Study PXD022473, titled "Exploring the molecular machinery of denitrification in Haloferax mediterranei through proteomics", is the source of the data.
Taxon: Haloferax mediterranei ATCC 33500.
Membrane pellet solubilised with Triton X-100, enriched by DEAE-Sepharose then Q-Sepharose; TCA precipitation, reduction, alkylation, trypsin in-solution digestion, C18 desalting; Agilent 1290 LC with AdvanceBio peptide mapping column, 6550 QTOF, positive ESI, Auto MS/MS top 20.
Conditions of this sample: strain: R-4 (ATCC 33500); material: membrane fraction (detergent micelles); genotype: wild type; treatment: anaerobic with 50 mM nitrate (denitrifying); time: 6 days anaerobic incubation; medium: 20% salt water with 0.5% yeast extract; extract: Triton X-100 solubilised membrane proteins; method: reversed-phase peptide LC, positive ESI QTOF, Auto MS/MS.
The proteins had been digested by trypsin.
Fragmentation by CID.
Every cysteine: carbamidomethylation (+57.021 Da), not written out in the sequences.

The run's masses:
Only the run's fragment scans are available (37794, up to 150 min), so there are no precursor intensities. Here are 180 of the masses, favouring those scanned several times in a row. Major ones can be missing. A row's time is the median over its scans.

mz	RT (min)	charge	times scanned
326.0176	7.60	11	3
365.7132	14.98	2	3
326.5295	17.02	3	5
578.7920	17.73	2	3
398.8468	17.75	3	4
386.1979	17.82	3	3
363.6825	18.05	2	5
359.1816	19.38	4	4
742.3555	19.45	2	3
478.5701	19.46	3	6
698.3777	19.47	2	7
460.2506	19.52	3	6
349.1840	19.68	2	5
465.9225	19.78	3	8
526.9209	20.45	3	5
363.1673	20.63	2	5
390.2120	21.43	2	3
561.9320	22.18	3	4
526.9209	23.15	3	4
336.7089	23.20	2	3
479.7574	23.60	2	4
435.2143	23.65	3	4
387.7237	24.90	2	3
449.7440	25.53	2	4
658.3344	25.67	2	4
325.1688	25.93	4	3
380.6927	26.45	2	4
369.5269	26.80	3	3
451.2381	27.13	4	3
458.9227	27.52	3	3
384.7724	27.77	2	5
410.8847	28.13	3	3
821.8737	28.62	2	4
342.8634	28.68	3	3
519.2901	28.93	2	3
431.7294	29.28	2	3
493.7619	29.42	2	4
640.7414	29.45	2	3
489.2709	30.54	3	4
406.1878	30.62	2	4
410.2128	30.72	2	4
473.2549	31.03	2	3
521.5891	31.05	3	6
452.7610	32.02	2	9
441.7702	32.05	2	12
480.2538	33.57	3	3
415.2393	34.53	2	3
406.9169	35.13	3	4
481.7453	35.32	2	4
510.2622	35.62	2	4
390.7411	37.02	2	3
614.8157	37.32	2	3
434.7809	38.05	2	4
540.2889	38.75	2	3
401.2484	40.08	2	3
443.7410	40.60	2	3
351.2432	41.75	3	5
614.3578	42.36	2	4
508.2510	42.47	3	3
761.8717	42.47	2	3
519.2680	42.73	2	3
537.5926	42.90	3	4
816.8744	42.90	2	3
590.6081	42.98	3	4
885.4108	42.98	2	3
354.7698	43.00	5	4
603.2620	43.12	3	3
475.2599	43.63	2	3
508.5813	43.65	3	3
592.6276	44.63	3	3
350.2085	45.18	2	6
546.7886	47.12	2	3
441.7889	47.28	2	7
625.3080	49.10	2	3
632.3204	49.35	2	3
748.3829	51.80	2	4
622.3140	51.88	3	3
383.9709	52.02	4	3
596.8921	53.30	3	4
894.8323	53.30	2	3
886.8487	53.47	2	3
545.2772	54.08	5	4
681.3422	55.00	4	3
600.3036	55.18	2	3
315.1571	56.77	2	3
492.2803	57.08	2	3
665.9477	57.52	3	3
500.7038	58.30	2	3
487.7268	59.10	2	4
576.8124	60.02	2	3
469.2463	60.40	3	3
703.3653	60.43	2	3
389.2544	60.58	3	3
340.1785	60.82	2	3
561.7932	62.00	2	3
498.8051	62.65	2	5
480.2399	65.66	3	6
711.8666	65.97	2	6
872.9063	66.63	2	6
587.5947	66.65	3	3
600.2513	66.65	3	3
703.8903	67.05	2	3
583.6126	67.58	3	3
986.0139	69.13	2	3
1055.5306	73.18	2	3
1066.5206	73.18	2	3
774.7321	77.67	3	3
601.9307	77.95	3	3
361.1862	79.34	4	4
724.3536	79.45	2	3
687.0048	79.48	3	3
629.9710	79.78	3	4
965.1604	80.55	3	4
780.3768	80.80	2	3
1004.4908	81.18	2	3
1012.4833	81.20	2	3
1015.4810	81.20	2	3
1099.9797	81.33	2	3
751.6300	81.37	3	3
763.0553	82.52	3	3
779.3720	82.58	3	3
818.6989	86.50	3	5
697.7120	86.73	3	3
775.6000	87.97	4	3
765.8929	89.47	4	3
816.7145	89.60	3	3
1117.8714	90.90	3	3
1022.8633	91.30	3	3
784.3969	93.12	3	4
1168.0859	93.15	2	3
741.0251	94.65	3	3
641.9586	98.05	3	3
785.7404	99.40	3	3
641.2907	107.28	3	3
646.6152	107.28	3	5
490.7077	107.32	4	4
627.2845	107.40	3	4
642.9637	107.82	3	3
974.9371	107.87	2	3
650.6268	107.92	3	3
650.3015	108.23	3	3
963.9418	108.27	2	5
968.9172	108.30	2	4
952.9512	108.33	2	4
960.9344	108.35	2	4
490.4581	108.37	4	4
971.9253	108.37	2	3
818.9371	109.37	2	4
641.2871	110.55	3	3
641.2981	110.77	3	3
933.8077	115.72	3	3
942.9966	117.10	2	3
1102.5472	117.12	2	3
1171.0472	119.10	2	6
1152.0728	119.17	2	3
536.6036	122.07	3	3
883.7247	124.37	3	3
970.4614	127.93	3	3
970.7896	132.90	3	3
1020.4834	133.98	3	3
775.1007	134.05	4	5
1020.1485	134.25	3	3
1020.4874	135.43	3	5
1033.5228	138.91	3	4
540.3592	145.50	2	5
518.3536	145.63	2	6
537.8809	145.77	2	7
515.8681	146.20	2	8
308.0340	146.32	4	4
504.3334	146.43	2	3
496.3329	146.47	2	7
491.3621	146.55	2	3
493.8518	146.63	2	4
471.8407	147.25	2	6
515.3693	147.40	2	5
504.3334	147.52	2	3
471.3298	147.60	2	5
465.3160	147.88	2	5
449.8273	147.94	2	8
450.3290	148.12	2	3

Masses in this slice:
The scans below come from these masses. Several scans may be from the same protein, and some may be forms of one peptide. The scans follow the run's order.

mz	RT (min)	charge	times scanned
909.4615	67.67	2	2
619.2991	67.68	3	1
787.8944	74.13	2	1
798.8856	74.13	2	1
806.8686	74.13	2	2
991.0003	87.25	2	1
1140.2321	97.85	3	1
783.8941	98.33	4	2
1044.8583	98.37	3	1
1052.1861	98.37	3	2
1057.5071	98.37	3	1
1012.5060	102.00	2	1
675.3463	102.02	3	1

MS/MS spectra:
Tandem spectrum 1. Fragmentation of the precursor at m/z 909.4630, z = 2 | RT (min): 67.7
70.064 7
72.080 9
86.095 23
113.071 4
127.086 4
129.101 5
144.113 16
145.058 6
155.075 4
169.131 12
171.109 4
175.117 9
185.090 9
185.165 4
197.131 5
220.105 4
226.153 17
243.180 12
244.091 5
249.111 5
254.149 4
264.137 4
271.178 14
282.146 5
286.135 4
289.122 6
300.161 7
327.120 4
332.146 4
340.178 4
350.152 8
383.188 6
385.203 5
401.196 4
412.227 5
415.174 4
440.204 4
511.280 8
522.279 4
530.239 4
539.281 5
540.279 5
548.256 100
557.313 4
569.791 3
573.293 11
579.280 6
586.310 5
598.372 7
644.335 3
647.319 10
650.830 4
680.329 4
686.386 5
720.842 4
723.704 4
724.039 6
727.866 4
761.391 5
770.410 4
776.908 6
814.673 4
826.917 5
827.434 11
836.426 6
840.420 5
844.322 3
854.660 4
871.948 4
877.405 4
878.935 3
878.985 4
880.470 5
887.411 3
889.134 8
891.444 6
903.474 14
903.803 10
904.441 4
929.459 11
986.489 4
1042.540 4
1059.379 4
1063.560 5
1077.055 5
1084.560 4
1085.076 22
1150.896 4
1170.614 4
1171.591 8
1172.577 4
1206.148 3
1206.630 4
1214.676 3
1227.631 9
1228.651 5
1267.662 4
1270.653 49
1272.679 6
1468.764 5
First choice: SRESIIAGDIEVPTTTE 99%
Peaks accounted for: 70.064 [imm(P)]; 72.080 [imm(V)]; 86.095 [imm(L/I)]; 244.091 [internal-AGD]; 249.111 [y2]; 332.146 [y3-H2O]; 350.152 [y3]; 530.239 [y5-H2O]; 548.256 [y5]; 573.293 [b5]; 586.310 [b11 2+]; 647.319 [y6]; 686.386 [b6]; 776.908 [b15-NH3 2+]; 826.917 [b16-H2O 2+]; 827.434 [b16-NH3 2+]; 929.459 [b9]; 1042.540 [b10]; 1171.591 [b11]; 1227.631 [y12-H2O]; 1270.653 [b12]; 1468.764 [b14]

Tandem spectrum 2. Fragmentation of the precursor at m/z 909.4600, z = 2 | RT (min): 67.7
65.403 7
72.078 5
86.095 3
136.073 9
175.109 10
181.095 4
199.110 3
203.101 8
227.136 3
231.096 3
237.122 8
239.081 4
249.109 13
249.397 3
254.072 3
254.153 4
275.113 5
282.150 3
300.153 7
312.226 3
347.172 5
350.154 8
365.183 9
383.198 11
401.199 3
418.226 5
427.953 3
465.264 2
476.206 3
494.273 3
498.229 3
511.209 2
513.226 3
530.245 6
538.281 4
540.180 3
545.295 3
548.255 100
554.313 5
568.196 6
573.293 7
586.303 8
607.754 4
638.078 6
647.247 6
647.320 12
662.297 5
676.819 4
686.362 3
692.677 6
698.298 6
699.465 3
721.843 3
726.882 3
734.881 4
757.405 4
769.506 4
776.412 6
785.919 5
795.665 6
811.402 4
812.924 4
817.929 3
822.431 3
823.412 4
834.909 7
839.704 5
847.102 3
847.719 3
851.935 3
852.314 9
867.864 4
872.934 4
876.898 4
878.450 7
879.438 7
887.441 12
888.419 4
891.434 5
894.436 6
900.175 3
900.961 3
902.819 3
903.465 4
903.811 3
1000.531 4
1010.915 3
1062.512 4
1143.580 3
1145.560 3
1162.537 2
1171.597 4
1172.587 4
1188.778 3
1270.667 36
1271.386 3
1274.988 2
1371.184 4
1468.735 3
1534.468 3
Same precursor as scan 1 and at about the same time. Recurring here: that scan's b11, b11 2+, b12, b14, y2, y3, y5 and y6.
First choice: SRESIIAGDIEVPTTTE 90%
Peaks accounted for: 72.078 [imm(V)]; 86.095 [imm(L/I)]; 231.096 [y2-H2O]; 249.109 [y2]; 300.153 [internal-PTT]; 350.154 [y3]; 401.199 [internal-PTTT]; 530.245 [y5-H2O]; 548.255 [y5]; 573.293 [b5]; 586.303 [b11 2+]; 647.320 [y6]; 734.881 [b14 2+]; 776.412 [b15-H2O 2+]; 900.961 [precursor-NH3 2+]; 1171.597 [b11]; 1270.667 [b12]; 1468.735 [b14]

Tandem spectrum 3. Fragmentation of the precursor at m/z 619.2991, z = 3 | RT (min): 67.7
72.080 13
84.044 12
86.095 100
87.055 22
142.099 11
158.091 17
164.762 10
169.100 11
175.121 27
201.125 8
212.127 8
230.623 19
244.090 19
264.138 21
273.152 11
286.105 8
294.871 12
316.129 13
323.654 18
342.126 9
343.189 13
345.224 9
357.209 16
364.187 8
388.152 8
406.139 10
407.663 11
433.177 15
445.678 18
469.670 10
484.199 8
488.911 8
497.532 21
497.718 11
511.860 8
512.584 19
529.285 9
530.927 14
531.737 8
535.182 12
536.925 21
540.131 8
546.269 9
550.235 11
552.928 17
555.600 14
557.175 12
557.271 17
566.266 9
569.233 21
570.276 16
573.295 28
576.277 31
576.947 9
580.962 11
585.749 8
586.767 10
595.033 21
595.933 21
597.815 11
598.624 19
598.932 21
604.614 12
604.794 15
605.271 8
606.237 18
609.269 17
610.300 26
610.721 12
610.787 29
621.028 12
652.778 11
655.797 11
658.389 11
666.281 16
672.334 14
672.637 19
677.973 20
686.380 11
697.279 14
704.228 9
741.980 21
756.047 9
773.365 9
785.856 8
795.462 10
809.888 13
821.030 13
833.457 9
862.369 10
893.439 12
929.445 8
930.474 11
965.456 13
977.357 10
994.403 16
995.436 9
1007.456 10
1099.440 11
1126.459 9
First choice: SRESIIAGDIEVPTTTE plus a potassium ion in place of a proton (+37.956 Da), site not determined 30%; none of these 70%
Peaks accounted for: 72.080 [imm(V)]; 84.044 [imm(E-H2O)]; 86.095 [imm(L/I)]; 573.295 [b5]; 605.271 [b11 2+]; 658.389 [a6]; 686.380 [b6]; 1099.440 [y10]

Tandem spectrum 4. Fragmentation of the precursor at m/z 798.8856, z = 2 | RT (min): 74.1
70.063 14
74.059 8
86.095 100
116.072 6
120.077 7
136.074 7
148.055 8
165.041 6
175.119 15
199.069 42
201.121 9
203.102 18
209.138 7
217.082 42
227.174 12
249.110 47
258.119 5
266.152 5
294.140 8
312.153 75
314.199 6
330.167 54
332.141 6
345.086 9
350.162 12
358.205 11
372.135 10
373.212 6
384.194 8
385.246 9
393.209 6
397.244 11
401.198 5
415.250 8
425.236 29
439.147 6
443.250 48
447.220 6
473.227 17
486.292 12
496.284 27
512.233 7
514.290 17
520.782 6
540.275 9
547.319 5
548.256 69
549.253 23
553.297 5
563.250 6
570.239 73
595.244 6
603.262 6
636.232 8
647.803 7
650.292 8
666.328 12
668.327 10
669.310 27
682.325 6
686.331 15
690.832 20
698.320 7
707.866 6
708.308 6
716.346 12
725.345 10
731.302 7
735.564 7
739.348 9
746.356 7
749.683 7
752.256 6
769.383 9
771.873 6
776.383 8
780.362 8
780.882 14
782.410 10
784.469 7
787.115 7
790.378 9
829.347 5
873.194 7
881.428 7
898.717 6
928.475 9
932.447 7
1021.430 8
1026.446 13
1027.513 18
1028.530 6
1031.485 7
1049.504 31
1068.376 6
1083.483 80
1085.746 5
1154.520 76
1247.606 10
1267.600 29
Relative to scan 2, this peptide measures about 221.15 Da lighter. Shared peaks include scan 2's y2, y3 and y5. Shifted by that mass: that scan's b12 to 1049.504 (b10 here), b14 to 1247.606 (b12 here).
First choice: ESIIAGDIEVPTTTE, carrying a sodium ion in place of a proton (+21.982 Da) at an undetermined site 90%
Peaks accounted for: 70.063 [imm(P)]; 74.059 [imm(T)]; 86.095 [imm(L/I)]; 199.069 [b2-H2O]; 203.102 [internal-TT]; 217.082 [b2]; 227.174 [internal-II]; 249.110 [y2]; 312.153 [b3-H2O]; 330.167 [b3]; 332.141 [y3-H2O]; 350.162 [y3]; 385.246 [internal-SIIA]; 425.236 [b4-H2O]; 443.250 [b4]; 486.292 [a5]; 496.284 [b5-H2O]; 514.290 [b5]; 548.256 [y5]; 553.297 [b6-H2O]; 708.308 [b7]; 776.383 [y7]; 790.378 [precursor-NH3 2+]; 932.447 [b9-H2O]; 1026.446 [y9]; 1031.485 [b10-H2O]; 1049.504 [b10]; 1083.483 [y10]; 1154.520 [y11]; 1247.606 [b12]; 1267.600 [y12]

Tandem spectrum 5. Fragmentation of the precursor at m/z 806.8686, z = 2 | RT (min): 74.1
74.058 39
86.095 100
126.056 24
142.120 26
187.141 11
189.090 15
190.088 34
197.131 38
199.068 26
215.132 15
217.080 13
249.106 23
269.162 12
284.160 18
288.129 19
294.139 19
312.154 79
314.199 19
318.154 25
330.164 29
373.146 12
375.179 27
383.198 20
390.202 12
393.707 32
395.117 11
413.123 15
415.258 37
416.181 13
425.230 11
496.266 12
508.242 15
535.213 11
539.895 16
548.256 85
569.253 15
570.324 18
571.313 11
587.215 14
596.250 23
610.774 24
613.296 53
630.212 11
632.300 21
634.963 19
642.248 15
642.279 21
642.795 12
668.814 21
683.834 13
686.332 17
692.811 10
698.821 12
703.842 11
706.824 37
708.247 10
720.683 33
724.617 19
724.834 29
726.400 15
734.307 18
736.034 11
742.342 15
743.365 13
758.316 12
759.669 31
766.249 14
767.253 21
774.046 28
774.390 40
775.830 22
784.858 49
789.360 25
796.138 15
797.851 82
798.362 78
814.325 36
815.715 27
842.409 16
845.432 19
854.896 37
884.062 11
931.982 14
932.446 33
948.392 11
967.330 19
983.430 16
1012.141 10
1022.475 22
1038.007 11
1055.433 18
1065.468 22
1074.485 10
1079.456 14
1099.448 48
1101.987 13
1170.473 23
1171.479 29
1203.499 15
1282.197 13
Against scan 4, this peptide measures about 15.97 Da heavier. Recurring here: scan 4's b2, b3, y2 and y5. Shifted by that mass: that scan's b10 to 1065.468, y10 to 1099.448, y11 to 1170.473.
First choice: ESIIAGDIEVPTTTE plus a calcium ion in place of two protons (+37.947 Da), site not determined 90%
Peaks accounted for: 86.095 [imm(L/I)]; 189.090 [a2]; 199.068 [b2-H2O]; 217.080 [b2]; 249.106 [y2]; 312.154 [b3-H2O]; 330.164 [b3]; 425.230 [b4-H2O]; 496.266 [b5-H2O]; 548.256 [y5]; 571.313 [b6]; 686.332 [b7]; 797.851 [precursor-H2O 2+]; 798.362 [precursor-NH3 2+]; 814.325 [y7]; 948.392 [b9-H2O]; 1065.468 [b10]; 1099.448 [y10]; 1170.473 [y11]; 1171.479 [y11 M+1]

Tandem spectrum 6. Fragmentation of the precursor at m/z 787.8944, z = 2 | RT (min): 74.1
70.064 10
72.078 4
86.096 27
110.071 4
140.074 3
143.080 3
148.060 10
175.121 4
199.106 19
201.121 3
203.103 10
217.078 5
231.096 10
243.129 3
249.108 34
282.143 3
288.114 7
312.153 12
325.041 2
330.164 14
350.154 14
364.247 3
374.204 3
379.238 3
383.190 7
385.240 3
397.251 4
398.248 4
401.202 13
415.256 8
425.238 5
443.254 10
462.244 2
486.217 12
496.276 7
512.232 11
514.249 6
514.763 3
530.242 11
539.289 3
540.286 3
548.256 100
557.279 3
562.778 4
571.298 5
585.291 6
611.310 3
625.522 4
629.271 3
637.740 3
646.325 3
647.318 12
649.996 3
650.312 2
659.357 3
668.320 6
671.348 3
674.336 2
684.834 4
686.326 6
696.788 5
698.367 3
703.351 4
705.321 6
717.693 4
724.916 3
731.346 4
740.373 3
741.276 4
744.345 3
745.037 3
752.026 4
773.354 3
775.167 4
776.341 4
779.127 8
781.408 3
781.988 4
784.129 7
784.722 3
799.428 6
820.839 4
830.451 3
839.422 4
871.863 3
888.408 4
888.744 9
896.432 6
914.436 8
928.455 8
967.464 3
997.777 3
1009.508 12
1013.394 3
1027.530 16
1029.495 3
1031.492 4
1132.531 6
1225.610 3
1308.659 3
Against scan 4, the neutral mass is about 21.98 Da lighter. The peaks in common include scan 4's b2, b3, b4, y2, y3 and y5. Shifted by that mass: that scan's b7 to 686.326, b10 to 1027.530, b12 to 1225.610, y11 to 1132.531.
First choice: ESIIAGDIEVPTTTE 99%
Peaks accounted for: 70.064 [imm(P)]; 72.078 [imm(V)]; 86.096 [imm(L/I)]; 148.060 [y1]; 199.106 [internal-PT]; 201.121 [internal-SI]; 203.103 [internal-TT]; 217.078 [b2]; 231.096 [y2-H2O]; 249.108 [y2]; 312.153 [b3-H2O]; 330.164 [b3]; 350.154 [y3]; 385.240 [internal-SIIA]; 401.202 [internal-PTTT]; 415.256 [a4]; 425.238 [b4-H2O]; 443.254 [b4]; 496.276 [b5-H2O]; 530.242 [y5-H2O]; 548.256 [y5]; 571.298 [b6]; 647.318 [y6]; 668.320 [b7-H2O]; 686.326 [b7]; 781.408 [b8-H2O]; 799.428 [b8]; 928.455 [b9]; 1009.508 [b10-H2O]; 1027.530 [b10]; 1132.531 [y11]; 1225.610 [b12]; 1308.659 [b13-H2O]

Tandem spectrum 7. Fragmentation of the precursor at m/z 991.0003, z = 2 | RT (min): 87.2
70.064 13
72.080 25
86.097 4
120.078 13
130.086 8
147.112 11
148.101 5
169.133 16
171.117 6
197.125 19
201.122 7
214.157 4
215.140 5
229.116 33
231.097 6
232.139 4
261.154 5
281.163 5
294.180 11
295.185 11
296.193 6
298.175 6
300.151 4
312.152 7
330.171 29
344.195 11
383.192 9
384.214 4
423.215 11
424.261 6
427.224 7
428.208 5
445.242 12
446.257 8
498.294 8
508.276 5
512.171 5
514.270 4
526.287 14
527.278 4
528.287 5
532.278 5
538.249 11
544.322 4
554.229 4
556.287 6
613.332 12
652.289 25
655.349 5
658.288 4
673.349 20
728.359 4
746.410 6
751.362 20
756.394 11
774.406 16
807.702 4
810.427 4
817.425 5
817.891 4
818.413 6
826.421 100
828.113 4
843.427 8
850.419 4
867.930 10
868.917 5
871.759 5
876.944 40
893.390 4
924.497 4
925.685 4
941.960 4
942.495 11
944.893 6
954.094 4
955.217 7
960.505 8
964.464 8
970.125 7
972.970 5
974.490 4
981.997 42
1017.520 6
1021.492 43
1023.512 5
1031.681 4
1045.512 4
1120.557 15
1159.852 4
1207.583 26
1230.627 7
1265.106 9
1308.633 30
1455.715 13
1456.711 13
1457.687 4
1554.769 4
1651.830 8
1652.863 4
First choice: VETPVFTSVGNVVNDEFK 99%
Peaks accounted for: 70.064 [imm(P)]; 72.080 [imm(V)]; 120.078 [imm(F)]; 130.086 [y1-NH3]; 147.112 [y1]; 201.122 [a2]; 229.116 [b2]; 231.097 [internal-ET]; 294.180 [y2]; 298.175 [internal-TPV]; 312.152 [b3-H2O]; 330.171 [b3]; 344.195 [internal-PVF]; 427.224 [b4]; 445.242 [internal-TPVF]; 498.294 [a5]; 508.276 [b5-H2O]; 526.287 [b5]; 532.278 [internal-PVFTS]; 538.249 [y4]; 652.289 [y5]; 655.349 [b6-H2O]; 673.349 [b6]; 728.359 [y13 2+]; 746.410 [a7]; 751.362 [y6]; 756.394 [b7-H2O]; 774.406 [b7]; 817.425 [y15-H2O 2+]; 817.891 [y15-NH3 2+]; 826.421 [y15 2+]; 843.427 [b8-H2O]; 850.419 [y7]; 867.930 [y16-H2O 2+]; 876.944 [y16 2+]; 942.495 [b9-H2O]; 960.505 [b9]; 964.464 [y8]; 981.997 [precursor-H2O 2+]; 1017.520 [b10]; 1021.492 [y9]; 1120.557 [y10]; 1207.583 [y11]; 1230.627 [b12]; 1308.633 [y12]; 1455.715 [y13]; 1456.711 [y13 M+1]; 1554.769 [y14]; 1651.830 [y15]

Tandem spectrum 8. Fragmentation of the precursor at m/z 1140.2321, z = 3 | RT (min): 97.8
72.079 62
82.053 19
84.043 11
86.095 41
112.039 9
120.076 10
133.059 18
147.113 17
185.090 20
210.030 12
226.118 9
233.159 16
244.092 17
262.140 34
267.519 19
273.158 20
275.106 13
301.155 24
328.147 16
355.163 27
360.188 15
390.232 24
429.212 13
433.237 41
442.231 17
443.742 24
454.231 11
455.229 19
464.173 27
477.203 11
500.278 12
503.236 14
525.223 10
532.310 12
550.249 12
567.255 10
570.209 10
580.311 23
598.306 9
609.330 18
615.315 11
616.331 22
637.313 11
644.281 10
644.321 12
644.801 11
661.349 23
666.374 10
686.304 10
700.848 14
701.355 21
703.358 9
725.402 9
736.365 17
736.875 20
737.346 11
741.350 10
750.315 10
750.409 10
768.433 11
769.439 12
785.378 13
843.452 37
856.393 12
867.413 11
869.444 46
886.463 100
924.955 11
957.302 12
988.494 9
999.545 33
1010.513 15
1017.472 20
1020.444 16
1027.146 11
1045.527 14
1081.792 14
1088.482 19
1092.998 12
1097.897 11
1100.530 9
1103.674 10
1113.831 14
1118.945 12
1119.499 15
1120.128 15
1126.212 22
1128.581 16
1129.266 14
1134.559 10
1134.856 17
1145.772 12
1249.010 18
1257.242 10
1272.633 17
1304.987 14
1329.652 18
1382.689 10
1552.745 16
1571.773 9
First choice: GGSVTTLGLEEDGIAAVYGNELGSEIPQEVK[+43.0058]DK 35%; GGSVTTLGLEEDGIAAVYGNELGSEIPQEVKDK[+43.0058] 5%; none of these 60%
Peaks accounted for under the best match: 72.079 [imm(V)]; 86.095 [imm(L/I)]; 147.113 [y1]; 262.140 [y2]; 273.158 [a4]; 301.155 [b4]; 355.163 [internal-PQE]; 433.237 [y3]; 443.742 [y7 2+]; 454.231 [internal-PQEV]; 500.278 [y8 2+]; 503.236 [b6]; 532.310 [y4]; 616.331 [b7]; 644.321 [y5-NH3]; 661.349 [y5]; 768.433 [b9-H2O]; 869.444 [y7-NH3]; 886.463 [y7]; 924.955 [y16 2+]; 999.545 [y8]; 1045.527 [y19 2+]; 1128.581 [y9]; 1134.559 [precursor-NH3 3+]; 1272.633 [y11]; 1329.652 [b14]; 1382.689 [b15-H2O]

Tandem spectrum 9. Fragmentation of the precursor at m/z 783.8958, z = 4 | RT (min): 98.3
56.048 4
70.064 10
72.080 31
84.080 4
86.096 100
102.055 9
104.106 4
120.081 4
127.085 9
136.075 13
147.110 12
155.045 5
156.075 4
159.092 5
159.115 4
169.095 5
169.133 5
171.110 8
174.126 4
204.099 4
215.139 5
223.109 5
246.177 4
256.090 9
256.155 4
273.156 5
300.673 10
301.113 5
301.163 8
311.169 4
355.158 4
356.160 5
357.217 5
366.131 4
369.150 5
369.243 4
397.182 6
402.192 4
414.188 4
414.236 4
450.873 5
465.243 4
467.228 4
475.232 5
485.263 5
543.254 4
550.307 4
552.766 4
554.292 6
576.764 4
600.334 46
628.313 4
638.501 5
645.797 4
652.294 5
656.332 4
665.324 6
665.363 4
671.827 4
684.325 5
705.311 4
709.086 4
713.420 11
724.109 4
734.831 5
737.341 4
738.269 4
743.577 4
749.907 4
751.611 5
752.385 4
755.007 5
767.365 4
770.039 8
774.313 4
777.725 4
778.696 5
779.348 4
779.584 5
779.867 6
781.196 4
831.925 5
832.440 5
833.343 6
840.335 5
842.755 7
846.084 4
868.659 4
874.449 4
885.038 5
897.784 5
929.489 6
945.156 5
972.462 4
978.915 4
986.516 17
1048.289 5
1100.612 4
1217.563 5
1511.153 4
First choice: GGSVTTLGLEEDGIAAVYGNELGSEIPQEVK 90%
Peaks accounted for: 70.064 [imm(P)]; 72.080 [imm(V)]; 84.080 [imm(K-NH3)]; 86.096 [imm(L/I)]; 102.055 [imm(E)]; 136.075 [imm(Y)]; 147.110 [y1]; 215.139 [internal-TL]; 246.177 [y2]; 300.673 [y5 2+]; 301.113 [internal-GNE]; 355.158 [internal-PQE]; 357.217 [y6 2+]; 402.192 [b5]; 465.243 [y8 2+]; 485.263 [y4-H2O]; 550.307 [y10 2+]; 600.334 [y5]; 713.420 [y6]; 929.489 [y8]; 986.516 [y9]

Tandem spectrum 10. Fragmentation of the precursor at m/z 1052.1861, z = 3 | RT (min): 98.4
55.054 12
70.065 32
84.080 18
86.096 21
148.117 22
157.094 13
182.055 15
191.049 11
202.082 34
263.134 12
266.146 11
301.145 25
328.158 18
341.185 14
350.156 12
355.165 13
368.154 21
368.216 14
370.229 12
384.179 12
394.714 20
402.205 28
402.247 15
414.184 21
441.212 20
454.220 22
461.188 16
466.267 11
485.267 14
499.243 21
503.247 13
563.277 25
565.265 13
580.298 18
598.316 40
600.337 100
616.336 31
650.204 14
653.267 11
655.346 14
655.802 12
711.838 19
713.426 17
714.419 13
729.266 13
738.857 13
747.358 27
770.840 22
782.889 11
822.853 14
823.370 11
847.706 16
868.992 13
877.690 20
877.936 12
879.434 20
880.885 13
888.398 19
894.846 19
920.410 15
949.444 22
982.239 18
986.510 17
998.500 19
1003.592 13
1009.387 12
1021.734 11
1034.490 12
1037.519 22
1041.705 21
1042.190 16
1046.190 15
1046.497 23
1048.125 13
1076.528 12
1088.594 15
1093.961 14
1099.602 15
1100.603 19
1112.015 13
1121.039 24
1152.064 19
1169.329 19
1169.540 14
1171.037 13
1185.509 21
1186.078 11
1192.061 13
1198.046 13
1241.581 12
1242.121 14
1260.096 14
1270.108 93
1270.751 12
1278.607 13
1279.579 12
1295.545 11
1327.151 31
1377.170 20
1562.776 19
First choice: unassigned

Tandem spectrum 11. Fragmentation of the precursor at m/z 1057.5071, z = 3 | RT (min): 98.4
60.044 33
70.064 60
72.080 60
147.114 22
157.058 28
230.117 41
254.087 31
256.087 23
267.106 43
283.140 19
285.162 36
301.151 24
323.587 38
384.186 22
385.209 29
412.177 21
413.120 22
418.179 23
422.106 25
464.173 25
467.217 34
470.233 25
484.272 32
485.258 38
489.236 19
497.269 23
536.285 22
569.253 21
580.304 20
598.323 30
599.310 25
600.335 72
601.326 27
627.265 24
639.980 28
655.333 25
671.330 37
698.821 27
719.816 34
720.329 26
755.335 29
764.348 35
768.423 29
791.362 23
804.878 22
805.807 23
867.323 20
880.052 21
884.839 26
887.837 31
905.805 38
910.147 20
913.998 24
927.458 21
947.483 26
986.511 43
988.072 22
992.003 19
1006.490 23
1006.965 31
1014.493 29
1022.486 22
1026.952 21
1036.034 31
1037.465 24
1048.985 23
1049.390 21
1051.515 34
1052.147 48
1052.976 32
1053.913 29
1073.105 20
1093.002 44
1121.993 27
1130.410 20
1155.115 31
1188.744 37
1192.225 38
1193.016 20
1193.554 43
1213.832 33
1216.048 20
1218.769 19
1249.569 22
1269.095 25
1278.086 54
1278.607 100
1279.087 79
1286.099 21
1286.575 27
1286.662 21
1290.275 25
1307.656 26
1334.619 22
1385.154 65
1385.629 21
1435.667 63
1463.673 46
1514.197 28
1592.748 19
First choice: GGSVTTLGLEEDGIAAVYGNELGSEIPQEVK with a calcium ion in place of two protons (+37.947 Da); the site is not settled 40%; none of these 60%
Peaks accounted for: 60.044 [imm(S)]; 70.064 [imm(P)]; 72.080 [imm(V)]; 147.114 [y1]; 283.140 [b4-H2O]; 301.151 [b4]; 384.186 [b5-H2O]; 464.173 [internal-YGNE]; 485.258 [y9-NH3 2+]; 598.323 [b7-H2O]; 600.335 [y5]; 655.333 [b8-H2O]; 768.423 [b9-H2O]; 986.511 [y9]; 1036.034 [y20-H2O 2+]; 1051.515 [precursor-H2O 3+]; 1249.569 [y23 2+]; 1269.095 [y24-H2O 2+]; 1278.086 [y24 2+]; 1334.619 [y25 2+]; 1385.154 [y26 2+]; 1435.667 [y27 2+]

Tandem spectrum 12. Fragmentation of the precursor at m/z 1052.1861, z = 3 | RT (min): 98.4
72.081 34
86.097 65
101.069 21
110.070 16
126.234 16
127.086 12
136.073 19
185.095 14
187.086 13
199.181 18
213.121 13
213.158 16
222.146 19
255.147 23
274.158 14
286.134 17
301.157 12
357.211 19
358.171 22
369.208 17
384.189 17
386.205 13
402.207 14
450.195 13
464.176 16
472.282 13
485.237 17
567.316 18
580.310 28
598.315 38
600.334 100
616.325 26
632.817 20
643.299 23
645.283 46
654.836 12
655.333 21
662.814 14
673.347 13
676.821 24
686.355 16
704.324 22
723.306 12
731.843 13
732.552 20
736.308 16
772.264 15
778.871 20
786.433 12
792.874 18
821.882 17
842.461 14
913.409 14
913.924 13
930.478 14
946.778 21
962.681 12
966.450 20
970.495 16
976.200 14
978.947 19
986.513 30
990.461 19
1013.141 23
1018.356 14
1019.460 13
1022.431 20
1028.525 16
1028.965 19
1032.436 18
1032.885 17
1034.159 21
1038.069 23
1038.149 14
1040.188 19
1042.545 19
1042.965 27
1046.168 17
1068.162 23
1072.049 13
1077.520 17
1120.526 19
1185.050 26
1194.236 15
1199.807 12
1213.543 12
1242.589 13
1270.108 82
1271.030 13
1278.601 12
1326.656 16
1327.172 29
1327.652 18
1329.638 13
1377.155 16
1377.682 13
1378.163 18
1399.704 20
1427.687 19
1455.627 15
First choice: GGSVTTLGLEEDGIAAVYGNELGSEIPQEVK, carrying a sodium ion in place of a proton (+21.982 Da) at an undetermined site 40%; none of these 60%
Peaks accounted for: 72.081 [imm(V)]; 86.097 [imm(L/I)]; 101.069 [imm(Q)]; 136.073 [imm(Y)]; 357.211 [y6 2+]; 384.189 [b5-H2O]; 485.237 [b6-H2O]; 598.315 [b7-H2O]; 600.334 [y5]; 616.325 [b7]; 655.333 [b8-H2O]; 673.347 [b8]; 786.433 [b9]; 792.874 [y14 2+]; 842.461 [y7]; 986.513 [y9]; 1046.168 [precursor-H2O 3+]; 1120.526 [y21 2+]; 1185.050 [y22 2+]; 1270.108 [y24 2+]; 1326.656 [y25 2+]; 1329.638 [b14]; 1377.155 [y26 2+]; 1427.687 [y27 2+]

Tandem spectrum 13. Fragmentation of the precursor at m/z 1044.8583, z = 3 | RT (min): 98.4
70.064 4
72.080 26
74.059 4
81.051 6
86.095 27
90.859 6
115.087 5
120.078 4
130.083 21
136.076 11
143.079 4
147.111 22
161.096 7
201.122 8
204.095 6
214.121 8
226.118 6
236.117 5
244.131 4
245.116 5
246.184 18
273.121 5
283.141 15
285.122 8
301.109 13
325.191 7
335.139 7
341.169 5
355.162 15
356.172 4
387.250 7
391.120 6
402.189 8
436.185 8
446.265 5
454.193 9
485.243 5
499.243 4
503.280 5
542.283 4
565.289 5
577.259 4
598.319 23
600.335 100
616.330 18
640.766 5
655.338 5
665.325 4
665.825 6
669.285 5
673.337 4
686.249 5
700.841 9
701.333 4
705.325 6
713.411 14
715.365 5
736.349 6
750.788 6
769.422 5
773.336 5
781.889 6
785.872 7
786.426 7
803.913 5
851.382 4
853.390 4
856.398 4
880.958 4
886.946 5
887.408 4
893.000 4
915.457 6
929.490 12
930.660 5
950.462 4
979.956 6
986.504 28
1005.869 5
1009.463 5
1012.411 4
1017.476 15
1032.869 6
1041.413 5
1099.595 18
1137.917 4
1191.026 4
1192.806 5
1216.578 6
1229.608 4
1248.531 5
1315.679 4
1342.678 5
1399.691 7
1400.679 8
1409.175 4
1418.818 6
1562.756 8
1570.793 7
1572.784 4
Same neutral mass as scan 9, in a different charge state and at about the same time. The peaks in common include that scan's b5, y1, y2, y5, y6, y8 and y9.
First choice: GGSVTTLGLEEDGIAAVYGNELGSEIPQEVK 99%
Peaks accounted for: 70.064 [imm(P)]; 72.080 [imm(V)]; 74.059 [y1 2+]; 86.095 [imm(L/I)]; 115.087 [internal-AA-CO]; 130.083 [y1-NH3]; 136.076 [imm(Y)]; 143.079 [internal-AA]; 147.111 [y1]; 201.122 [internal-VT]; 226.118 [internal-PQ]; 246.184 [y2]; 283.141 [b4-H2O]; 355.162 [internal-PQE]; 402.189 [b5]; 485.243 [b6-H2O]; 503.280 [y4]; 598.319 [b7-H2O]; 600.335 [y5]; 616.330 [b7]; 655.338 [b8-H2O]; 673.337 [b8]; 713.411 [y6]; 781.889 [y14 2+]; 786.426 [b9]; 915.457 [b10]; 929.490 [y8]; 986.504 [y9]; 1099.595 [y10]; 1216.578 [b13]; 1315.679 [y25 2+]; 1342.678 [y12]; 1399.691 [y13]; 1400.679 [b15]; 1562.756 [y14]; 1570.793 [b17]

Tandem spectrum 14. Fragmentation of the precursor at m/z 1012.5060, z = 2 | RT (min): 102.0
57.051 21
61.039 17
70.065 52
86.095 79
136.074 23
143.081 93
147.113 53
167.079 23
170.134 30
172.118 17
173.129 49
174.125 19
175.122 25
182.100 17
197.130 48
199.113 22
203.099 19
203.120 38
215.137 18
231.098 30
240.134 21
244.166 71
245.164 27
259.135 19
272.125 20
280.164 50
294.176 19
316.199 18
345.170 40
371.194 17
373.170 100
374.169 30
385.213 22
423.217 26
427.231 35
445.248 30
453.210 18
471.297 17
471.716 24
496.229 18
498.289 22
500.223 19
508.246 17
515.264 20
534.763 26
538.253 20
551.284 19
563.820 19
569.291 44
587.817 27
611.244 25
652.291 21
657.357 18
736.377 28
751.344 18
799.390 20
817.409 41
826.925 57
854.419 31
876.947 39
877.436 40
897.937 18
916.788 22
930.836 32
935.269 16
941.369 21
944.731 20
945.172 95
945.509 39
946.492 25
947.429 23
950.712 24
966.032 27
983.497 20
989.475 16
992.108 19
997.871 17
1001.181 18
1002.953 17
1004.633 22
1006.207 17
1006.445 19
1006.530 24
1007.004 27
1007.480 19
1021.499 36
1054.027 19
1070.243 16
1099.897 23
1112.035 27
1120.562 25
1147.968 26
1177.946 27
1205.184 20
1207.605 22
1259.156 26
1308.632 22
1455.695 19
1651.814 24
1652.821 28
Against scan 7, this peptide measures about 43.01 Da heavier. Recurring here: scan 7's y5, y9, y10, y11, y12, y13, y15 and y16 2+. Shifted by that mass: that scan's b2 to 272.125, b5 to 569.291, b7 to 817.409.
First choice: [+43.0058]-VETPVFTSVGNVVNDEFK 90%
Peaks accounted for: 70.065 [imm(P)]; 143.081 [b1]; 147.113 [y1]; 272.125 [b2]; 294.176 [y2]; 373.170 [b3]; 423.217 [y3]; 427.231 [internal-NVVN]; 538.253 [y4]; 551.284 [b5-H2O]; 569.291 [b5]; 652.291 [y5]; 799.390 [b7-H2O]; 817.409 [b7]; 876.947 [y16 2+]; 947.429 [y8-NH3]; 1021.499 [y9]; 1120.562 [y10]; 1207.605 [y11]; 1308.632 [y12]; 1455.695 [y13]; 1651.814 [y15]; 1652.821 [y15 M+1]

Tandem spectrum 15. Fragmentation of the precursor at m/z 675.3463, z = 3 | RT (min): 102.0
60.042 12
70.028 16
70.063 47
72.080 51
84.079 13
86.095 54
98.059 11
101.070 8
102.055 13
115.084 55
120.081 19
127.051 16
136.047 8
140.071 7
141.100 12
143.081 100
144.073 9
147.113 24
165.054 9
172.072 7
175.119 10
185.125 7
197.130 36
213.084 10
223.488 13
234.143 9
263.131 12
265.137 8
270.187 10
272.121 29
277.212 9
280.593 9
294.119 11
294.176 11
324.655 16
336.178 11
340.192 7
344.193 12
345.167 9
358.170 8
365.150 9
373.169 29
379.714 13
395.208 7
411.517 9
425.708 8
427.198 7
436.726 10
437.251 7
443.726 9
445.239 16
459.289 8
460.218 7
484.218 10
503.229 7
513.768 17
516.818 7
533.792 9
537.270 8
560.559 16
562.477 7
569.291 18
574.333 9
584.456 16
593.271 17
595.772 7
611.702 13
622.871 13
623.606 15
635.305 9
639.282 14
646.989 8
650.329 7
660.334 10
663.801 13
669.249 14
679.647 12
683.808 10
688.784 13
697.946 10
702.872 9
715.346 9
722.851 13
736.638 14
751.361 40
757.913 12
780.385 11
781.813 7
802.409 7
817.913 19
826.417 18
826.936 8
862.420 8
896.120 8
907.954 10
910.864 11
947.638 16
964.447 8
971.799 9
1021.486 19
First choice: [+43.0058]-VETPVFTSVGNVVNDEFK 40%; none of these 60%
Peaks accounted for: 70.063 [imm(P)]; 72.080 [imm(V)]; 102.055 [imm(E)]; 120.081 [imm(F)]; 143.081 [b1]; 147.113 [y1]; 272.121 [b2]; 294.176 [y2]; 344.193 [internal-PVF]; 358.170 [internal-SVGN]; 373.169 [b3]; 569.291 [b5]; 751.361 [y6]; 817.913 [y15-NH3 2+]; 826.417 [y15 2+]; 1021.486 [y9]

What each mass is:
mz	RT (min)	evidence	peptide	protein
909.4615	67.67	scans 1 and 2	SRESIIAGDIEVPTTTE	ABC transporter (I3R4M5)
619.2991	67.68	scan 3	SRESIIAGDIEVPTTTE, carrying a potassium ion in place of a proton (+37.956 Da) at an undetermined site (only a guess)	ABC transporter (I3R4M5), if the peptide is right
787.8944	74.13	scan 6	ESIIAGDIEVPTTTE	ABC transporter (I3R4M5)
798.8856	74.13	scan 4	ESIIAGDIEVPTTTE, carrying a sodium ion in place of a proton (+21.982 Da) at an undetermined site	ABC transporter (I3R4M5)
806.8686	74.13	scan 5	ESIIAGDIEVPTTTE with a calcium ion in place of two protons (+37.947 Da); the site is not settled	ABC transporter (I3R4M5)
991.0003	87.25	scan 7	VETPVFTSVGNVVNDEFK	ABC transporter (I3R4M5)
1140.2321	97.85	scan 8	GGSVTTLGLEEDGIAAVYGNELGSEIPQEVK[+43.0058]DK (only a guess)	ABC transporter (I3R4M5), if the peptide is right
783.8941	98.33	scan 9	GGSVTTLGLEEDGIAAVYGNELGSEIPQEVK	ABC transporter (I3R4M5)
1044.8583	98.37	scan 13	GGSVTTLGLEEDGIAAVYGNELGSEIPQEVK	ABC transporter (I3R4M5)
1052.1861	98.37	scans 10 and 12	GGSVTTLGLEEDGIAAVYGNELGSEIPQEVK with a sodium ion in place of a proton (+21.982 Da); the site is not settled (only a guess)	ABC transporter (I3R4M5), if the peptide is right
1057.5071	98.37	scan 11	GGSVTTLGLEEDGIAAVYGNELGSEIPQEVK, carrying a calcium ion in place of two protons (+37.947 Da) at an undetermined site (only a guess)	ABC transporter (I3R4M5), if the peptide is right
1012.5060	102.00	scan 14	[+43.0058]-VETPVFTSVGNVVNDEFK	ABC transporter (I3R4M5)
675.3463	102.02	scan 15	[+43.0058]-VETPVFTSVGNVVNDEFK (only a guess)	ABC transporter (I3R4M5), if the peptide is right

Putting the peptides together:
- Scans 1, 2, 4, 5, 6, 7, 9, 13 and 14: 4 peptides of ABC transporter (HFX_1477, I3R4M5). These scans cover residues 304-352 and 358-374 of its 374 residues. Scans 3, 8, 11, 12 and 15 may belong here too.